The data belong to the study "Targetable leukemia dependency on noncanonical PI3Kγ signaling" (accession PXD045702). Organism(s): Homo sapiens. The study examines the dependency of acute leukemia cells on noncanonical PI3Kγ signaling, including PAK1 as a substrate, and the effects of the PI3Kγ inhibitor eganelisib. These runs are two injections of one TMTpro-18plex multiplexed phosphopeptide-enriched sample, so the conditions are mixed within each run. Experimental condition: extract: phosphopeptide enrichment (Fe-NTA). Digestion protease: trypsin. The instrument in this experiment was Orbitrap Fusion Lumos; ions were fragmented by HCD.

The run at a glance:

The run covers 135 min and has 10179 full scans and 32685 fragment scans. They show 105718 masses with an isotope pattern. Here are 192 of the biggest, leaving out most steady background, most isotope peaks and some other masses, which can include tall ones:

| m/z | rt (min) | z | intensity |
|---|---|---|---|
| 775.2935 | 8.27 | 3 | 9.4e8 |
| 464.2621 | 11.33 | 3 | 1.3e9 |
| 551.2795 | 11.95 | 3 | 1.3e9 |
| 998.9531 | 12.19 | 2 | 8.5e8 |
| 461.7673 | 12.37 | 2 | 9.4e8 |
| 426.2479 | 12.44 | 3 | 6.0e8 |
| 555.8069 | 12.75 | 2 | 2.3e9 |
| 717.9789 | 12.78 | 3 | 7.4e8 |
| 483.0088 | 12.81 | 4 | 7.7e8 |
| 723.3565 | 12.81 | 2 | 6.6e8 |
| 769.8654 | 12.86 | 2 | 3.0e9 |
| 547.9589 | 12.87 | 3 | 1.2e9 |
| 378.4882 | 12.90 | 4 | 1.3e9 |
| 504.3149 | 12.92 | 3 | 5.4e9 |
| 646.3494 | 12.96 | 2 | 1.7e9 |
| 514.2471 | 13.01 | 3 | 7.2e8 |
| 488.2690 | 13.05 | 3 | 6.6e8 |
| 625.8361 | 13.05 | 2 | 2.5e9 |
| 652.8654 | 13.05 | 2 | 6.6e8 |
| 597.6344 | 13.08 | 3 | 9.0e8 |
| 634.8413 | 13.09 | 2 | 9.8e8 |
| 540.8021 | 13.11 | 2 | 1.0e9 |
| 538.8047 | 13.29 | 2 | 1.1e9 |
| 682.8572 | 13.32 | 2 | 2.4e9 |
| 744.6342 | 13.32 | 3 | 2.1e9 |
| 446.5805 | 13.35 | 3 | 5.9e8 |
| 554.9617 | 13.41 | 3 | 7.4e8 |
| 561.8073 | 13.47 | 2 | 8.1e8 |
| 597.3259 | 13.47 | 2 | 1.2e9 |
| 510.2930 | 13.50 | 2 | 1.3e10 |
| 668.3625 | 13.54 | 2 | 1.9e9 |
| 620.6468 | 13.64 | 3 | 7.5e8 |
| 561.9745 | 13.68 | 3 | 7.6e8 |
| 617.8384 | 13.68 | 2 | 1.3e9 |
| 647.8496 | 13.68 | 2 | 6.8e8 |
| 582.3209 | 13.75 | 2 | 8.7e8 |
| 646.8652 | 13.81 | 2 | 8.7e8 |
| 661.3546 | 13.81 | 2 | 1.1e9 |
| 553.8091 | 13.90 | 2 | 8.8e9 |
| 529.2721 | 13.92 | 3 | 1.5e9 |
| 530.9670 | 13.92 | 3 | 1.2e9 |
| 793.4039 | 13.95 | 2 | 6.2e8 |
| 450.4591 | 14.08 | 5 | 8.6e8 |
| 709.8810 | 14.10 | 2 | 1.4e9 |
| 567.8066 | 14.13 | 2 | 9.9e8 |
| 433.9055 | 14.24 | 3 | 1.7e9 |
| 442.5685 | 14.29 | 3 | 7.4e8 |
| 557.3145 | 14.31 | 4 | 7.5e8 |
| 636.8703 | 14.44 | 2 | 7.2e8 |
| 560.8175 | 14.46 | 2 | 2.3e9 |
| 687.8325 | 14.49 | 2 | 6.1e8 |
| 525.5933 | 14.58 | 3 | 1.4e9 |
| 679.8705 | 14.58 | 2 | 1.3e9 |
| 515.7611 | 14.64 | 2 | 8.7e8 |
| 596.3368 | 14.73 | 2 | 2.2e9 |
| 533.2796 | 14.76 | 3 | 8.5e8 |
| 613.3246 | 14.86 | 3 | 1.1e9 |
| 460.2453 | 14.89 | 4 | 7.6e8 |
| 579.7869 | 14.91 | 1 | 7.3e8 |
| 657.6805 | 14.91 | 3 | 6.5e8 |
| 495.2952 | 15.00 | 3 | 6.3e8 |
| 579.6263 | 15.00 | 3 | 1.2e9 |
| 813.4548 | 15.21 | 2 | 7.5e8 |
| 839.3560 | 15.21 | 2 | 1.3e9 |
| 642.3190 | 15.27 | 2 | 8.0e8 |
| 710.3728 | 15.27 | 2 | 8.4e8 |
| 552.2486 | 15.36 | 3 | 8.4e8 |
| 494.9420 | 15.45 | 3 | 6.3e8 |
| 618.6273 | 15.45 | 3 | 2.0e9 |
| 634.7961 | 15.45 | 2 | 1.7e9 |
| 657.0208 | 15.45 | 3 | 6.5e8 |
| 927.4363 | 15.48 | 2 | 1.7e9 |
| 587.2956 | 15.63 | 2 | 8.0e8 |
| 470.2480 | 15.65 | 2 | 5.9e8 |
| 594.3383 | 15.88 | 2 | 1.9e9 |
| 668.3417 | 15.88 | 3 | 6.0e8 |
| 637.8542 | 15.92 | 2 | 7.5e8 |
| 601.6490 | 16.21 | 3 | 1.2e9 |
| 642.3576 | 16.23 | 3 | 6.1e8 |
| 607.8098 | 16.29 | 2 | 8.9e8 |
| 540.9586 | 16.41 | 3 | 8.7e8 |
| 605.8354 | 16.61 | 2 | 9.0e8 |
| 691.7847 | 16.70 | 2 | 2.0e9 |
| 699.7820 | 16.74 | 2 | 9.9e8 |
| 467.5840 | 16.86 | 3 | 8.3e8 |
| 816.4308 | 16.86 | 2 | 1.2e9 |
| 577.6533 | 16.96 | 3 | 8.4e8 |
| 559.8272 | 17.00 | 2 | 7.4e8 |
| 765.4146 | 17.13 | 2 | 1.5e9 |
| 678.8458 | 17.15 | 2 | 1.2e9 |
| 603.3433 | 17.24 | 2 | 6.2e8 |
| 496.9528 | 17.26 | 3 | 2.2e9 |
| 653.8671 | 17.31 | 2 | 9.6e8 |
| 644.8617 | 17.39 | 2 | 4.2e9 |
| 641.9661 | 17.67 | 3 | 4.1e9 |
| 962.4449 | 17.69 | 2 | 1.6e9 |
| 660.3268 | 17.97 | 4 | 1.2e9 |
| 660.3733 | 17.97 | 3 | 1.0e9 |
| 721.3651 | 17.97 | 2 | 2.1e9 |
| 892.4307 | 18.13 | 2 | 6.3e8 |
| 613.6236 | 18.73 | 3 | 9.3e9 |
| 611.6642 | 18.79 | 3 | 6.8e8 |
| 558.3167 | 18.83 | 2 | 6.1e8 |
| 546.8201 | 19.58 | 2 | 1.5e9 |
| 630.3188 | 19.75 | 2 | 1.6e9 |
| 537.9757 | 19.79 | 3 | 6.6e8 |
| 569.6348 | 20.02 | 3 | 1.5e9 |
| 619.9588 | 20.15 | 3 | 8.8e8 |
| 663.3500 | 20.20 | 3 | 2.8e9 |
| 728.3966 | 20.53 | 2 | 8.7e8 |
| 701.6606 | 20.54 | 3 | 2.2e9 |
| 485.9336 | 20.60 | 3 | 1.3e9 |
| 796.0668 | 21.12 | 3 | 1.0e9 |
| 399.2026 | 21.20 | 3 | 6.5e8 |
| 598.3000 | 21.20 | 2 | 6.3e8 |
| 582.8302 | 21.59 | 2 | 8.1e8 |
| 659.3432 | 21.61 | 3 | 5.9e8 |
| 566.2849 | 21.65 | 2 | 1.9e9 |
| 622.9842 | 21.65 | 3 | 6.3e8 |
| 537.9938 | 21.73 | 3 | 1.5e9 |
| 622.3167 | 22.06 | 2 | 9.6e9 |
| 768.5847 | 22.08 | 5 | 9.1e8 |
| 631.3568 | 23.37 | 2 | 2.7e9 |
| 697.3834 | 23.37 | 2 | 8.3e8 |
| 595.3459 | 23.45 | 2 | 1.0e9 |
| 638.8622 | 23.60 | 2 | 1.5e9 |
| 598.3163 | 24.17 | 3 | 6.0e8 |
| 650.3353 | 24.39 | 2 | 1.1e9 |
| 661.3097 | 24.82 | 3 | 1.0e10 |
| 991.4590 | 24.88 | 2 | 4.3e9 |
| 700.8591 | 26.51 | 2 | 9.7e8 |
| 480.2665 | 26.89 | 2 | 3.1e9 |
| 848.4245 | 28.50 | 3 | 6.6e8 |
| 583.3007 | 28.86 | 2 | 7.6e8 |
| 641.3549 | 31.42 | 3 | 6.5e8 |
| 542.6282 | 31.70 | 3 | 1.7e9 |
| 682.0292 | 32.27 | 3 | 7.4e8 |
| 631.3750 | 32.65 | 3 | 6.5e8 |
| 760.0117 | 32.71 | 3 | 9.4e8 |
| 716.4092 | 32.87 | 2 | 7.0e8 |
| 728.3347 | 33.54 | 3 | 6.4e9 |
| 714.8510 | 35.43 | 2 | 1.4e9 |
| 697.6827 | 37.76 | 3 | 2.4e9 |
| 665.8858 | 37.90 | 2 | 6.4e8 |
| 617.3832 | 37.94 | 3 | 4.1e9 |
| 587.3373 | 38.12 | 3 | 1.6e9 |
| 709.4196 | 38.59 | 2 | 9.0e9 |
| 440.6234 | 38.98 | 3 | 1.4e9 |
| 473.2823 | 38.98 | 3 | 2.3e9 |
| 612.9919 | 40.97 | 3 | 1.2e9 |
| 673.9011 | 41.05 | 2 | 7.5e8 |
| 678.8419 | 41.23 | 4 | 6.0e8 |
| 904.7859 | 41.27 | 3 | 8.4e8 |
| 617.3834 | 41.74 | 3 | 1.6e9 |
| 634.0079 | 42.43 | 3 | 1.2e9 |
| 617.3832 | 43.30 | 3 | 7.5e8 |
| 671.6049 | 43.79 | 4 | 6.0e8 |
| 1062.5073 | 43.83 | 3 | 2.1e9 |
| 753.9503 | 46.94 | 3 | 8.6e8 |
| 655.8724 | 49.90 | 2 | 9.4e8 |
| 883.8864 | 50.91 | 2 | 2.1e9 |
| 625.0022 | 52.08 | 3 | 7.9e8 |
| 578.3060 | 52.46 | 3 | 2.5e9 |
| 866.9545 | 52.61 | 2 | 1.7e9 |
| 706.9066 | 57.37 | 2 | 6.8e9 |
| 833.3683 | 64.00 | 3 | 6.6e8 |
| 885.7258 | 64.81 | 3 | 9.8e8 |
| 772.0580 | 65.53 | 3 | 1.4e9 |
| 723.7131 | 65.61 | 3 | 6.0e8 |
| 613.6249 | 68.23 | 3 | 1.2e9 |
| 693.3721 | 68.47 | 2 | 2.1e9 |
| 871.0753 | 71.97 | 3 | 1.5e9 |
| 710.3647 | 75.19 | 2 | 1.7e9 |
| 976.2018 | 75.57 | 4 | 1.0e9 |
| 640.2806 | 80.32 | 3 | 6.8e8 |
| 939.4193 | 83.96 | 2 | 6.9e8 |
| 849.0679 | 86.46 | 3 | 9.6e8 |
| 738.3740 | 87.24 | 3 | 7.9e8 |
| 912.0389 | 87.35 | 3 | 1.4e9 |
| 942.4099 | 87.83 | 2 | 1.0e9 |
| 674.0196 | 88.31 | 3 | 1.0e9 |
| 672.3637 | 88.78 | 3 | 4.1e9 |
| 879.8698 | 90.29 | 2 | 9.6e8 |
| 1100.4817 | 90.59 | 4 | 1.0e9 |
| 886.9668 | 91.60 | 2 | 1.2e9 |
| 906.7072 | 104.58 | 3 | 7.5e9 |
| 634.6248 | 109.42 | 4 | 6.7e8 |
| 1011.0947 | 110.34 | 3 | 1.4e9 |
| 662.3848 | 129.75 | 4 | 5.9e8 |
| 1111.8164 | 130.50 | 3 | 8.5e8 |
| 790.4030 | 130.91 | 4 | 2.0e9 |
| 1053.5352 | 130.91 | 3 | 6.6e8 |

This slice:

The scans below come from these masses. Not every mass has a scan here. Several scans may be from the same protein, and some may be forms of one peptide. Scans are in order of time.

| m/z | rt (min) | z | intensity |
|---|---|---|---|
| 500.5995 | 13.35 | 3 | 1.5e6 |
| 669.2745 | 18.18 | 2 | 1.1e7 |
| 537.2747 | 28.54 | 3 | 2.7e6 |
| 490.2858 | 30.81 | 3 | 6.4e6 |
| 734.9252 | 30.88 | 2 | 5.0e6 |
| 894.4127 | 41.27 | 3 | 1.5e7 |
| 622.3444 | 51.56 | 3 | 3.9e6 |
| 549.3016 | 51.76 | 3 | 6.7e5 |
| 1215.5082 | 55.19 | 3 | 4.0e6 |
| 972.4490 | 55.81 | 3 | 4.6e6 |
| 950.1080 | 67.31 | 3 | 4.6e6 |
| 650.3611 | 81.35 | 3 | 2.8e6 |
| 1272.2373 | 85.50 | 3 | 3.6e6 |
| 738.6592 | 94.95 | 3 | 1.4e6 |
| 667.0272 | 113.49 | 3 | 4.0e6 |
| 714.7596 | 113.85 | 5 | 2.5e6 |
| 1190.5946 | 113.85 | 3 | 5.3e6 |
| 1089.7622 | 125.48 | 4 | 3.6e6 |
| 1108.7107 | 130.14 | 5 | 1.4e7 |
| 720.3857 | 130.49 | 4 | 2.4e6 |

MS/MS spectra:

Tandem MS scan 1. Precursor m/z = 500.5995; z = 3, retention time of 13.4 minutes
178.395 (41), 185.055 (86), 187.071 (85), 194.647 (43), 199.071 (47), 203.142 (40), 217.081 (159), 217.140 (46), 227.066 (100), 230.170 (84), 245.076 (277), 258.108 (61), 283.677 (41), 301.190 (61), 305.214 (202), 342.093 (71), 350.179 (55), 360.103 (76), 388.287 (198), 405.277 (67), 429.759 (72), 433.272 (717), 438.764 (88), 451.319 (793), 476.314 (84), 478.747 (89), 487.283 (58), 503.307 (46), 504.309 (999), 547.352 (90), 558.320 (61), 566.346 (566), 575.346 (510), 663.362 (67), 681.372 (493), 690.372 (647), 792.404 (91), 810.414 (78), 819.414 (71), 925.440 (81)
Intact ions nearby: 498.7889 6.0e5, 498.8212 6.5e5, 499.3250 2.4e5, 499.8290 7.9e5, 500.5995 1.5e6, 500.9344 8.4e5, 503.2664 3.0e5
Hits:
1) [TMTpro]-QAADEDDK[TMTpro] [high]
Protein: Protein PRRC2A (PRRC2A, P48634)
Fragment matches:
504.309 → b2
451.319 → y1
433.272 → b1
690.372 → b4
566.346 → y2
575.346 → b3
681.372 → y3
245.076 → internal DE
305.214 → cleaved tag
217.081 → internal DE-CO
227.066 → internal DE-H2O
792.404 → y4-H2O
547.352 → a3
187.071 → internal AD
476.314 → a2
925.440 → y5
810.414 → y4
360.103 → internal DED
342.093 → internal DED-H2O
819.414 → b5
405.277 → a1
663.362 → y3-H2O
258.108 → internal AAD
558.320 → b3-NH3
487.283 → b2-NH3
283.677 → y2^2

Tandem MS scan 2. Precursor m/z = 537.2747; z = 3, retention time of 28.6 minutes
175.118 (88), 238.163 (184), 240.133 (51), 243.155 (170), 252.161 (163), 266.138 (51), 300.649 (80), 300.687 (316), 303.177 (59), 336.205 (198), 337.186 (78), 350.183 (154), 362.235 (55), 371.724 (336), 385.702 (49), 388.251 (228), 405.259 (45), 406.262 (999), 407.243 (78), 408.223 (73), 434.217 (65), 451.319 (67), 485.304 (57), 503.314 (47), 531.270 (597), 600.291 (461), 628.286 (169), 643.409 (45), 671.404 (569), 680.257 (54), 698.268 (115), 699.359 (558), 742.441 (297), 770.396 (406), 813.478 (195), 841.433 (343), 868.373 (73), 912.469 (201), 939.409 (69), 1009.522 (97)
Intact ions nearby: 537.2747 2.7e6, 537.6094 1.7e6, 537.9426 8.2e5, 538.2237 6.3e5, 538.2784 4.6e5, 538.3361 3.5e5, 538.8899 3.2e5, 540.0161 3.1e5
Hits:
1) [TMTpro]-TPPAAAVS[Phospho]PMQR [high]
Protein: Cytospin-A (SPECC1L, Q69YQ0)
Fragment matches:
406.262 → b1
531.270 → y4
671.404 → b4
699.359 → y6-H3PO4
600.291 → y5-H3PO4
770.396 → y7-H3PO4
841.433 → y8-H3PO4
742.441 → b5
912.469 → y9-H3PO4
813.478 → b6
350.183 → y6-H3PO4^2
698.268 → y5
1009.522 → y10-H3PO4
175.118 → y1
300.649 → y5-H3PO4^2
337.186 → internal PPAA
868.373 → y7
408.223 → internal PPAAA
939.409 → y8
434.217 → y3
303.177 → y2
485.304 → b2-H2O
680.257 → y5-H2O
266.138 → y4^2
240.133 → internal PAA
385.702 → y7-H3PO4^2
503.314 → b2
643.409 → a4

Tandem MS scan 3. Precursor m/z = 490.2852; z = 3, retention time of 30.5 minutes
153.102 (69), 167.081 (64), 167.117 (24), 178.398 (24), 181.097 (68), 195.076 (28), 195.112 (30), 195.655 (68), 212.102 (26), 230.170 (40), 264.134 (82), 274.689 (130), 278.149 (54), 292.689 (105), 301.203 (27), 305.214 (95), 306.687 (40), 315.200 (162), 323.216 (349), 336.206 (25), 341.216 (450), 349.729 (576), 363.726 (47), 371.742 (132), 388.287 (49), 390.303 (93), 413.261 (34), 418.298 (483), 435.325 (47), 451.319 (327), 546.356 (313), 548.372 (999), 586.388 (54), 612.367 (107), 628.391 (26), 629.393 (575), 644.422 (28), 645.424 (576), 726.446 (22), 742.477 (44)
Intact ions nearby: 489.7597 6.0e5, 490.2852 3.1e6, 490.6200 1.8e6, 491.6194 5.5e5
Hits:
1) [TMTpro]-IQT[Phospho]PPPK[TMTpro] [high]
Protein: Protein PRRC2A (PRRC2A, P48634)
Fragment matches:
548.372 → y2
645.424 → y3
629.393 → b3-H3PO4
418.298 → b1
323.216 → y3^2
451.319 → y1
546.356 → b2
371.742 → y4^2
274.689 → y2^2
305.214 → cleaved tag
390.303 → a1
742.477 → y4
413.261 → y5-H3PO4^2
195.112 → internal PP
167.117 → internal PP-CO
726.446 → b4-H3PO4

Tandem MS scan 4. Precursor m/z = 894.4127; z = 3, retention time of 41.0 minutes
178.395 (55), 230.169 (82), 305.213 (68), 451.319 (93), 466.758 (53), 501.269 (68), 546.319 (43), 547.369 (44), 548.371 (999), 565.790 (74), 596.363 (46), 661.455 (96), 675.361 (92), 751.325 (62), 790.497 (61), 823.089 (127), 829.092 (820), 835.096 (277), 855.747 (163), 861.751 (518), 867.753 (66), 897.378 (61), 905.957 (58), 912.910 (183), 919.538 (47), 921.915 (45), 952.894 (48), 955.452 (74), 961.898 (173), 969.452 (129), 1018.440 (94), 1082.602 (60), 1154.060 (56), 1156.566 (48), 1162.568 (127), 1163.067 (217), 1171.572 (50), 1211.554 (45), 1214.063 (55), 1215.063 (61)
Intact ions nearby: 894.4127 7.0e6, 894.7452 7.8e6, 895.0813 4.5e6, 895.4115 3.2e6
Hits:
1) [TMTpro]-TAS[Phospho]ETRSEGS[Phospho]EYEEIPK[TMTpro] [very low]
2) [TMTpro]-TAS[Phospho]ETRS[Phospho]EGSEYEEIPK[TMTpro] [very low]
3) [TMTpro]-T[Phospho]ASETRSEGS[Phospho]EYEEIPK[TMTpro] [very low]
4) [TMTpro]-T[Phospho]ASETRS[Phospho]EGSEYEEIPK[TMTpro] [very low]
Protein: Protein PRRC2A (PRRC2A, P48634)
Fragment matches, assuming the first:
548.371 → y2
861.751 → prec-H3PO4^3
961.898 → b14-H3PO4^2
661.455 → y3
1018.440 → b15-H3PO4^2
451.319 → y1
675.361 → b4-H3PO4
305.213 → cleaved tag
751.325 → b11-H3PO4^2
790.497 → y4
897.378 → b13-H3PO4^2
1082.602 → y6
905.957 → y13-H3PO4^2
466.758 → b6-H3PO4^2
919.538 → y5
546.319 → b3-H3PO4

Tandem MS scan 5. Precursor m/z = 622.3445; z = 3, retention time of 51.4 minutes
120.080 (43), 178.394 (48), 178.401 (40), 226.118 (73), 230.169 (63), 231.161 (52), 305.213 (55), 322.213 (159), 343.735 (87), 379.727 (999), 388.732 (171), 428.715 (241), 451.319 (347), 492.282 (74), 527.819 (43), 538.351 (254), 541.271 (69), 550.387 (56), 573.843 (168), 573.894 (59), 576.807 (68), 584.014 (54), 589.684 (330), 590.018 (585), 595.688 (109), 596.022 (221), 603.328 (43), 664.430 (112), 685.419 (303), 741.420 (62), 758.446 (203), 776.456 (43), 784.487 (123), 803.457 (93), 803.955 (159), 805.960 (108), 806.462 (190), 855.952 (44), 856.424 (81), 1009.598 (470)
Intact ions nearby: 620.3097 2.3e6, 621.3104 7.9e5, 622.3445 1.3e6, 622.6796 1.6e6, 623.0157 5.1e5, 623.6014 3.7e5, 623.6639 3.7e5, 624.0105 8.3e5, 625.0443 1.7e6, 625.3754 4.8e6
Hits:
1) [TMTpro]-RIS[Phospho]DPQVFSK[TMTpro] [high]
Protein: Filamin A-interacting protein 1-like (FILIP1L, Q4L180)
Fragment matches:
379.727 → b4-H3PO4^2
590.018 → prec-H3PO4^3 13C
1009.598 → y6
451.319 → y1
589.684 → prec-H3PO4^3
685.419 → y3
538.351 → y2
428.715 → b4^2
758.446 → b4-H3PO4
322.213 → b3-H3PO4^2
784.487 → y4
856.424 → b4
492.282 → b6-H3PO4^2
226.118 → internal PQ
541.271 → b6^2
305.213 → cleaved tag
231.161 → b1^2
120.080 → imm. F

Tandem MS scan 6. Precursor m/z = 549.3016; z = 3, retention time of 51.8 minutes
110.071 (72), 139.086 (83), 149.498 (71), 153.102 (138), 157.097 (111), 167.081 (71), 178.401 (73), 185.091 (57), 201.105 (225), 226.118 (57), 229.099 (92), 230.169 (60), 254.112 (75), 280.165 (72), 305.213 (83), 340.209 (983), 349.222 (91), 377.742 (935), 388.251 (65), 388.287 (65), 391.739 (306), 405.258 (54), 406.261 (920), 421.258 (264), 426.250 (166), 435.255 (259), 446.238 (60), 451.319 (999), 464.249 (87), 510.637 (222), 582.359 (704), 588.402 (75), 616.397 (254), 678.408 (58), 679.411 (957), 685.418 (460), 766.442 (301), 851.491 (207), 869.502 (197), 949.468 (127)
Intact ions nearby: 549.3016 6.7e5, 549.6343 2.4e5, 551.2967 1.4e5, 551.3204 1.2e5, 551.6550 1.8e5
Hits:
1) [TMTpro]-TPLS[Phospho]PSPMK[TMTpro] [high]
Protein: Cytospin-A (SPECC1L, Q69YQ0)
Fragment matches:
451.319 → y1
340.209 → y3^2
679.411 → y3
406.261 → b1
582.359 → y2
685.418 → b4-H3PO4
766.442 → y4
616.397 → b3
201.105 → internal PM-CO
869.502 → b6-H3PO4
949.468 → b6-H2O
157.097 → internal PS-CO
229.099 → internal PM
305.213 → cleaved tag
588.402 → a3
167.081 → internal PS-H2O
185.091 → internal PS

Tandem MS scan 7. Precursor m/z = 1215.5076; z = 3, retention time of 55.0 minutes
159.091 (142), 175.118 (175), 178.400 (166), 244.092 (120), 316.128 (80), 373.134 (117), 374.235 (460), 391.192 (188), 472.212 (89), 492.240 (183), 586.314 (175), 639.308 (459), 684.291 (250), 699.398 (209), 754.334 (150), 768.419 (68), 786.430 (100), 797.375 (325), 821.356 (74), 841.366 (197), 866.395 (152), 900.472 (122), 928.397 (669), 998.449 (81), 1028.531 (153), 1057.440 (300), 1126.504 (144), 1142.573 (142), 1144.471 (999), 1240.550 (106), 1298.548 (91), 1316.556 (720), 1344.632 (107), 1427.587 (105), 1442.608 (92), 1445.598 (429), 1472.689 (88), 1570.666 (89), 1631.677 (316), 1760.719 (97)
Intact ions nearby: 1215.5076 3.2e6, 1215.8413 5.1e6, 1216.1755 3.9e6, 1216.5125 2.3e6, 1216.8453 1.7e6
Hits:
1) [TMTpro]-S[Phospho]PDLSNQNSDQANEEWETASESSDFTSER [high]
Protein: Protein PRRC2A (PRRC2A, P48634)
Fragment matches:
1144.471 → y10
1316.556 → y12
928.397 → y8
639.308 → y5
1445.598 → y13
797.375 → b4
1631.677 → y14
1057.440 → y9
684.291 → b3
699.398 → b4-H3PO4
841.366 → y7
391.192 → y3
492.240 → y4
586.314 → b3-H3PO4
175.118 → y1
1028.531 → b7-H3PO4
866.395 → b5-H2O
754.334 → y6
1126.504 → b7
159.091 → imm. W
1142.573 → b8-H3PO4
900.472 → b6-H3PO4
244.092 → internal DQ
373.134 → internal NEE
1344.632 → b10-H3PO4
1240.550 → b8
1427.587 → y13-H2O
786.430 → b5-H3PO4
1760.719 → y15
1442.608 → b10
1298.548 → y12-H2O
472.212 → b1
1570.666 → b11
1472.689 → b11-H3PO4
998.449 → b6
316.128 → internal EW

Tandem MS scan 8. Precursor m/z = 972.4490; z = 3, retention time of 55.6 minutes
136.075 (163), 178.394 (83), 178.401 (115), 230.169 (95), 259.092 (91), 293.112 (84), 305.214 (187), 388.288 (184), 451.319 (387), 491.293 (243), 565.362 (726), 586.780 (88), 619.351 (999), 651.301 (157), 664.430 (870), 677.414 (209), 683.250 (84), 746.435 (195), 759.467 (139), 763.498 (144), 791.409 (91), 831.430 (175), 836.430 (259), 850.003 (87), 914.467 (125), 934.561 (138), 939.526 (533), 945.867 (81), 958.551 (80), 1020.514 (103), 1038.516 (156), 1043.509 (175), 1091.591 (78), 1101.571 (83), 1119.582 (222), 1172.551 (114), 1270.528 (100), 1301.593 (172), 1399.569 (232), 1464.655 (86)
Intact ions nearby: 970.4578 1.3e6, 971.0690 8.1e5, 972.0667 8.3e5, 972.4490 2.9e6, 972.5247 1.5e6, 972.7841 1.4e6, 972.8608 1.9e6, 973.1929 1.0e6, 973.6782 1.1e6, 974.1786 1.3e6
Hits:
1) [TMTpro]-WQPDT[Phospho]EEEYEDSSGNVVNK[TMTpro] picked at isotope +1 [high]
Protein: Splicing factor 3A subunit 3 (SF3A3, Q12874)
Fragment matches:
619.351 → b2
664.430 → y3
565.362 → y2
451.319 → y1
491.293 → b1
1399.569 → b8
305.214 → cleaved tag
1043.509 → b6-H3PO4
831.430 → b4
1301.593 → b8-H3PO4
136.075 → imm. Y
763.498 → y4
934.561 → y6
914.467 → b5-H3PO4
1172.551 → b7-H3PO4
1270.528 → b7
259.092 → internal EE
1464.655 → b9-H3PO4
293.112 → internal EY
1091.591 → y8-NH3

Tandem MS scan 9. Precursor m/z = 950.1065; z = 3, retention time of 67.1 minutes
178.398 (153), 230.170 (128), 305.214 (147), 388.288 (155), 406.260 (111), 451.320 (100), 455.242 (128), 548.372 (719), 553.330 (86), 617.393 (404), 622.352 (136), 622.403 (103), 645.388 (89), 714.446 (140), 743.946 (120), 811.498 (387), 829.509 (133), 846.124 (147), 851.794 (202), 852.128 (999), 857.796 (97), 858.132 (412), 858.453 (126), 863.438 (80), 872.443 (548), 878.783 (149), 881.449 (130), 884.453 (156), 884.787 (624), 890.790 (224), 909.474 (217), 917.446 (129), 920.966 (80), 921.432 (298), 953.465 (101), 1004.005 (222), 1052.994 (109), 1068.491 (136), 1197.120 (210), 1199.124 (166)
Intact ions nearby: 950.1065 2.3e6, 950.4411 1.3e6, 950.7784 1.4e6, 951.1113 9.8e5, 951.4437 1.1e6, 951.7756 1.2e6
Hits:
1) [TMTpro]-TFS[Phospho]FS[Phospho]DDENK[TMTpro]PPS[Phospho]PK[TMTpro] [high]
Protein: Scm-like with four MBT domains protein 1 (SFMBT1, Q9UHJ3)
Fragment matches:
548.372 → y2
617.393 → y3-H3PO4
811.498 → y5-H3PO4
921.432 → b10-H3PO4^2
909.474 → y5
305.214 → cleaved tag
714.446 → y4-H3PO4
622.352 → b3-H3PO4
917.446 → prec-H3PO4^3
455.242 → y5^2
743.946 → y8-H3PO4^2
406.260 → b1
622.403 → y6-H3PO4^2
451.320 → y1
553.330 → b2

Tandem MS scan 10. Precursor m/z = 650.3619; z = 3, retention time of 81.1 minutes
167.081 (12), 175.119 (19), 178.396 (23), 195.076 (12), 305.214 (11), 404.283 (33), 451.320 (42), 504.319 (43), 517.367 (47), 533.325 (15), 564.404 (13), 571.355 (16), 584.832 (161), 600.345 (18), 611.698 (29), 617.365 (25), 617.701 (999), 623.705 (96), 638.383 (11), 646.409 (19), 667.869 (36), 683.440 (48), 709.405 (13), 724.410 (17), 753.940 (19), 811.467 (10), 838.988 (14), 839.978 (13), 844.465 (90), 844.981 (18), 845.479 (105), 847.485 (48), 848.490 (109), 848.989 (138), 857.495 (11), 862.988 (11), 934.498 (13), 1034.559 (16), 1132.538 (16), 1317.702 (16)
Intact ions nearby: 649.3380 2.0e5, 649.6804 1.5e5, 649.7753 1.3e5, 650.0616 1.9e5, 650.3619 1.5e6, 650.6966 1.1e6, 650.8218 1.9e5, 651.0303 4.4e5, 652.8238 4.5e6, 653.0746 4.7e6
Hits:
1) [TMTpro]-VLPS[Phospho]PARPFPASLGR [high]
Protein: Protein PRRC2A (PRRC2A, P48634)
Fragment matches:
617.701 → prec-H3PO4^3
584.832 → y11^2
844.465 → y8
683.440 → b4-H3PO4
517.367 → b2
504.319 → b7-H3PO4^2
667.869 → y13-H3PO4^2
404.283 → b1
753.940 → b12-H3PO4^2
175.119 → y1
600.345 → y6
724.410 → y14-H3PO4^2
838.988 → b14-H3PO4^2
305.214 → cleaved tag

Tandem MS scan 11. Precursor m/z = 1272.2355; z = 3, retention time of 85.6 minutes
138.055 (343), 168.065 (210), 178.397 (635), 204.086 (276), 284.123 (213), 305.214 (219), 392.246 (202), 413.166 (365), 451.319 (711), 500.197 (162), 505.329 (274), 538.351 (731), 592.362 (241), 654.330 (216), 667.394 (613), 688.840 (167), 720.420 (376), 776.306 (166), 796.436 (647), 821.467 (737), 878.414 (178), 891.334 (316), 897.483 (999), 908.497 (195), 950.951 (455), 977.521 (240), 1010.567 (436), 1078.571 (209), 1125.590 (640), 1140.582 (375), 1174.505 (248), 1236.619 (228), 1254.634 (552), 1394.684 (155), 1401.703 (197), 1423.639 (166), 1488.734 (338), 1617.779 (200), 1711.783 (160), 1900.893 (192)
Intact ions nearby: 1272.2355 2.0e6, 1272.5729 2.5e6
Hits:
1) [TMTpro]-SLSQTSS[Phospho]YNASMADSPGEESFEDLTEESK[TMTpro] [fairly high]
Protein: Protein FAN (NSMAF, Q92636)
Fragment matches:
897.483 → y5
821.467 → b5
538.351 → y2
451.319 → y1
796.436 → y4
1125.590 → y7
667.394 → y3
1254.634 → y8
950.951 → y14^2
1010.567 → y6
720.420 → b4
1140.582 → b8-H3PO4
413.166 → internal PGEE
1488.734 → y10
505.329 → b2
592.362 → b3
977.521 → b7-H3PO4
1236.619 → y8-H2O
305.214 → cleaved tag
284.123 → internal PGE
392.246 → b1
1617.779 → y11
1401.703 → y9
908.497 → b6
1900.893 → y14
1423.639 → b10
500.197 → internal PGEES

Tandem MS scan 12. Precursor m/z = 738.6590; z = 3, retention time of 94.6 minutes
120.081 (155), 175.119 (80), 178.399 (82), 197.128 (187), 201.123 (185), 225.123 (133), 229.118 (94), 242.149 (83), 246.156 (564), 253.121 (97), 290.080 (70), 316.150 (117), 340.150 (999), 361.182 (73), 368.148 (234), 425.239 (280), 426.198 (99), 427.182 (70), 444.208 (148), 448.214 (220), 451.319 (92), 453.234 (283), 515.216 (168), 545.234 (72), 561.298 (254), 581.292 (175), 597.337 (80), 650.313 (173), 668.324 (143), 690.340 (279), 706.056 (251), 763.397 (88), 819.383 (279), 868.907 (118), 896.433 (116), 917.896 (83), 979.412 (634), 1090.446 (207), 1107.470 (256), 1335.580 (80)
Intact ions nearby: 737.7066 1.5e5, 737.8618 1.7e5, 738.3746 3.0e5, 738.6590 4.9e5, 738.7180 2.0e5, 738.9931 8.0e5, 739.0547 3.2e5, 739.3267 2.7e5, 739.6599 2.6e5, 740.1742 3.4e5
Hits:
1) [Acetyl]-S[Phospho]LDIQSLDIQC[Carbamidomethyl]EELSDAR [high]
Protein: Ribonuclease inhibitor (RNH1, P13489)
Fragment matches:
340.150 → b3-H3PO4
979.412 → y8
246.156 → y2
453.234 → b4-H3PO4
819.383 → y7
690.340 → y6
1107.470 → y9
561.298 → y5
448.214 → y4
1090.446 → y9-NH3
201.123 → internal SL
581.292 → b5-H3PO4
444.208 → internal DIQS
668.324 → b6-H3PO4
225.123 → b2-H3PO4
316.150 → internal SLD
896.433 → b8-H3PO4
229.118 → internal LD
242.149 → internal IQ
1335.580 → y11
175.119 → y1
361.182 → y3
545.234 → y9-H2O^2
290.080 → internal C[Carbamidomethyl]E

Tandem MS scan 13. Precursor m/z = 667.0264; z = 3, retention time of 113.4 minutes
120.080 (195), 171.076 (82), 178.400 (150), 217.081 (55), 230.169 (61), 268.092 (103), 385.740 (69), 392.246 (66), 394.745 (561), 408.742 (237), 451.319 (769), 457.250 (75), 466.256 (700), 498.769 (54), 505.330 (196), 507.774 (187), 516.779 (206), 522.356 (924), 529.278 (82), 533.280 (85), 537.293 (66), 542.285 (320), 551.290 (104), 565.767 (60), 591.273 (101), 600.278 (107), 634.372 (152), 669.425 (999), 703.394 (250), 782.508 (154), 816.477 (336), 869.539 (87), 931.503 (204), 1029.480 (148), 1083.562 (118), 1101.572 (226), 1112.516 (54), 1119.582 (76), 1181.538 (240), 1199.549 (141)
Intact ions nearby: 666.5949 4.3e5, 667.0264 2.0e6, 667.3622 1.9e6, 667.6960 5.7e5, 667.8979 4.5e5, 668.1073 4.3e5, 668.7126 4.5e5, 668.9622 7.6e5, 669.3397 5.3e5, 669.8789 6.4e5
Hits:
1) [TMTpro]-SLES[Phospho]LDTSLFAK[TMTpro] [high]
Protein: Splicing factor 3A subunit 3 (SF3A3, Q12874)
Fragment matches:
669.425 → y3
522.356 → y2
451.319 → y1
816.477 → b5-H3PO4
703.394 → b4-H3PO4
931.503 → b6-H3PO4
505.330 → b2
120.080 → imm. F
782.508 → y4
634.372 → b3
1029.480 → b6
1199.549 → b8-H2O
869.539 → y5
1119.582 → b8-H3PO4
392.246 → b1
217.081 → internal DT
1112.516 → b7-H2O

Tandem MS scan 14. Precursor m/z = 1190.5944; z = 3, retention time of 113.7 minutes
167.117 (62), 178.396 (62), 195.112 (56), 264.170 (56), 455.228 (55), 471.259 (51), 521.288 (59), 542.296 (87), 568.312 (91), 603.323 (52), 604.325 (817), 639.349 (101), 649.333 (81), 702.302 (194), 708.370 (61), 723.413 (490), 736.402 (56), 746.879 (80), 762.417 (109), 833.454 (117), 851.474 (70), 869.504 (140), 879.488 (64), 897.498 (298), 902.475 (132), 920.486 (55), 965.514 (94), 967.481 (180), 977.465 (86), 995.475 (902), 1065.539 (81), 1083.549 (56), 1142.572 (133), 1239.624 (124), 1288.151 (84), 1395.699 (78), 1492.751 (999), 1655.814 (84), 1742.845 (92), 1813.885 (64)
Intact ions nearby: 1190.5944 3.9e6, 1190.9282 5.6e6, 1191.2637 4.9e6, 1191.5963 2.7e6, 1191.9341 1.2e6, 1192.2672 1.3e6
Hits:
1) [TMTpro]-SET[Phospho]PPVPPPPPYLASYPGFPENGAPGPPISR [fairly high]
Protein: Protein PRRC2A (PRRC2A, P48634)
Fragment matches:
1492.751 → y15
995.475 → b6
604.325 → b3-H3PO4
723.413 → y7
897.498 → b6-H3PO4
702.302 → b3
967.481 → a6
1142.572 → y22^2
1239.624 → y24^2
833.454 → y9-H2O
639.349 → internal PPPYLA
965.514 → y10
1742.845 → y17
568.312 → internal PPPYL
542.296 → internal PPYLA
977.465 → b6-H2O
1655.814 → y16
1288.151 → y25^2
649.333 → internal PPPPPY
746.879 → y15^2
1395.699 → y14
851.474 → y9
1813.885 → y18
167.117 → internal PP-CO
521.288 → b2
195.112 → internal PP
455.228 → internal PPPY
471.259 → internal PPYL

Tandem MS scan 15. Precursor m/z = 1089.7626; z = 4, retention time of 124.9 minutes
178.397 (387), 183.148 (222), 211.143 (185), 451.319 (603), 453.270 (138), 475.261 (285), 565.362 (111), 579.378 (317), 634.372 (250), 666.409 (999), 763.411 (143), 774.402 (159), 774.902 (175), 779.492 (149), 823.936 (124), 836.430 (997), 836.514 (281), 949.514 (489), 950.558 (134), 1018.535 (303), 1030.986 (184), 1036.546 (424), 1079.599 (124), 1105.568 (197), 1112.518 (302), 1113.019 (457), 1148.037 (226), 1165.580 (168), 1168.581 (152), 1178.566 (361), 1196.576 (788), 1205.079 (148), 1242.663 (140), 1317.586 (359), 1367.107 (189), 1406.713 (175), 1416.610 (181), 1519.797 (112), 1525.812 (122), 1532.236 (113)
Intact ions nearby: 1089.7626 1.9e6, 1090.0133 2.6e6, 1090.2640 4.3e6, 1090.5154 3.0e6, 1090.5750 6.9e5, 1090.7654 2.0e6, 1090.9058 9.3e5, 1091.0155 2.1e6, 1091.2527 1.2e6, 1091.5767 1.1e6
Hits: no reliable match

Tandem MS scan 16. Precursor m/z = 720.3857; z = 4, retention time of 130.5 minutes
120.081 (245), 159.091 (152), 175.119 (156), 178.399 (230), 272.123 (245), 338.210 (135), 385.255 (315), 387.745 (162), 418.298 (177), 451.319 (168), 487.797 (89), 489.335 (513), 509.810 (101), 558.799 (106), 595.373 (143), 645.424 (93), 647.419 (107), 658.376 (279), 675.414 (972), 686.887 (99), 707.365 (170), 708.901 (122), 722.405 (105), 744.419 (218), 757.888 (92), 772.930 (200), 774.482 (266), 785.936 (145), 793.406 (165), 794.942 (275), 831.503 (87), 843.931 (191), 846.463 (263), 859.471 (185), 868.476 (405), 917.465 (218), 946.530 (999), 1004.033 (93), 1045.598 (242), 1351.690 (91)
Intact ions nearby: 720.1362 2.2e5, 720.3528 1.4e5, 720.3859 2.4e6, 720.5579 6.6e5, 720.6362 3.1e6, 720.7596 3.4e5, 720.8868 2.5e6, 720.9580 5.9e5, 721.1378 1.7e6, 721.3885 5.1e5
Hits:
1) [TMTpro]-LAWVGDVFTATPAEPRPLTS[Phospho]PLR [fairly high]
2) [TMTpro]-LAWVGDVFTATPAEPRPLT[Phospho]SPLR [very low]
Protein: Protein PRRC2A (PRRC2A, P48634)
Fragment matches, assuming the first:
946.530 → b6
675.414 → b3
489.335 → b2
868.476 → y16-H3PO4^2
385.255 → y3
658.376 → y12-H3PO4^2
794.942 → y15-H3PO4^2
774.482 → b4
120.081 → imm. F
272.123 → internal VGD
1045.598 → b7
744.419 → y14-H3PO4^2
917.465 → y16^2
843.931 → y15^2
418.298 → b1
707.365 → y12^2
793.406 → y14^2
175.119 → y1
159.091 → imm. W
708.901 → y13-H3PO4^2
647.419 → a3
558.799 → y9^2
509.810 → y9-H3PO4^2
1004.033 → y19-H3PO4^2
757.888 → y13^2
831.503 → b5

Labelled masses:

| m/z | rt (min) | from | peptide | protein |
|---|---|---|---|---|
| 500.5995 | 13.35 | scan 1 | [TMTpro]-QAADEDDK[TMTpro] | PRRC2A |
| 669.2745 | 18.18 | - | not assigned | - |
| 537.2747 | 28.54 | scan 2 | [TMTpro]-TPPAAAVS[Phospho]PMQR | SPECC1L |
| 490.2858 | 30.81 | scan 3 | [TMTpro]-IQT[Phospho]PPPK[TMTpro] | PRRC2A |
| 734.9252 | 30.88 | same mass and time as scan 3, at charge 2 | [TMTpro]-IQT[Phospho]PPPK[TMTpro] | PRRC2A |
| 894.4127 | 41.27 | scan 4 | [TMTpro]-TAS[Phospho]ETRSEGS[Phospho]EYEEIPK[TMTpro] (site uncertain) | PRRC2A |
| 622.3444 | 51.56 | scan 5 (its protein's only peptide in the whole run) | [TMTpro]-RIS[Phospho]DPQVFSK[TMTpro] | FILIP1L (rests on one peptide) |
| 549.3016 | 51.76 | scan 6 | [TMTpro]-TPLS[Phospho]PSPMK[TMTpro] | SPECC1L |
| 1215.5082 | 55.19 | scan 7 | [TMTpro]-S[Phospho]PDLSNQNSDQANEEWETASESSDFTSER | PRRC2A |
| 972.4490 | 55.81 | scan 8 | [TMTpro]-WQPDT[Phospho]EEEYEDSSGNVVNK[TMTpro] picked at isotope +1 | SF3A3 |
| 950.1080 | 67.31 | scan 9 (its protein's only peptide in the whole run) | [TMTpro]-TFS[Phospho]FS[Phospho]DDENK[TMTpro]PPS[Phospho]PK[TMTpro] | SFMBT1 (rests on one peptide) |
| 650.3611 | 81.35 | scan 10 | [TMTpro]-VLPS[Phospho]PARPFPASLGR | PRRC2A |
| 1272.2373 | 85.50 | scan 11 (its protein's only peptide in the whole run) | [TMTpro]-SLSQTSS[Phospho]YNASMADSPGEESFEDLTEESK[TMTpro] | NSMAF (rests on one peptide) |
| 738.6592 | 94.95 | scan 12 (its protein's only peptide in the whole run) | [Acetyl]-S[Phospho]LDIQSLDIQC[Carbamidomethyl]EELSDAR | RNH1 (rests on one peptide) |
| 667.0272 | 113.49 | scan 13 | [TMTpro]-SLES[Phospho]LDTSLFAK[TMTpro] | SF3A3 |
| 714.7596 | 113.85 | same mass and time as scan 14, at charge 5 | [TMTpro]-SET[Phospho]PPVPPPPPYLASYPGFPENGAPGPPISR | PRRC2A |
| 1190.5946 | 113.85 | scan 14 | [TMTpro]-SET[Phospho]PPVPPPPPYLASYPGFPENGAPGPPISR | PRRC2A |
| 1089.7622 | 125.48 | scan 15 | not assigned | - |
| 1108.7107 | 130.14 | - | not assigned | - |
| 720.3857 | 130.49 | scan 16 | [TMTpro]-LAWVGDVFTATPAEPRPLTS[Phospho]PLR (site uncertain) | PRRC2A |

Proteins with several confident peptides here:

- Scans 1, 3, 4, 7, 10, 14 and 16: 7 peptides of Protein PRRC2A (PRRC2A, P48634). These scans cover residues 789-819, 823-853, 876-882, 1083-1099, 1306-1334 and 2033-2047 of its 2157 residues.
- Scans 2 and 6: 2 peptides of Cytospin-A (SPECC1L, Q69YQ0). These scans cover residues 865-885 of its 1117 residues.
- Scans 8 and 13: 2 peptides of Splicing factor 3A subunit 3 (SF3A3, Q12874). These scans cover residues 292-303 and 471-489 of its 501 residues.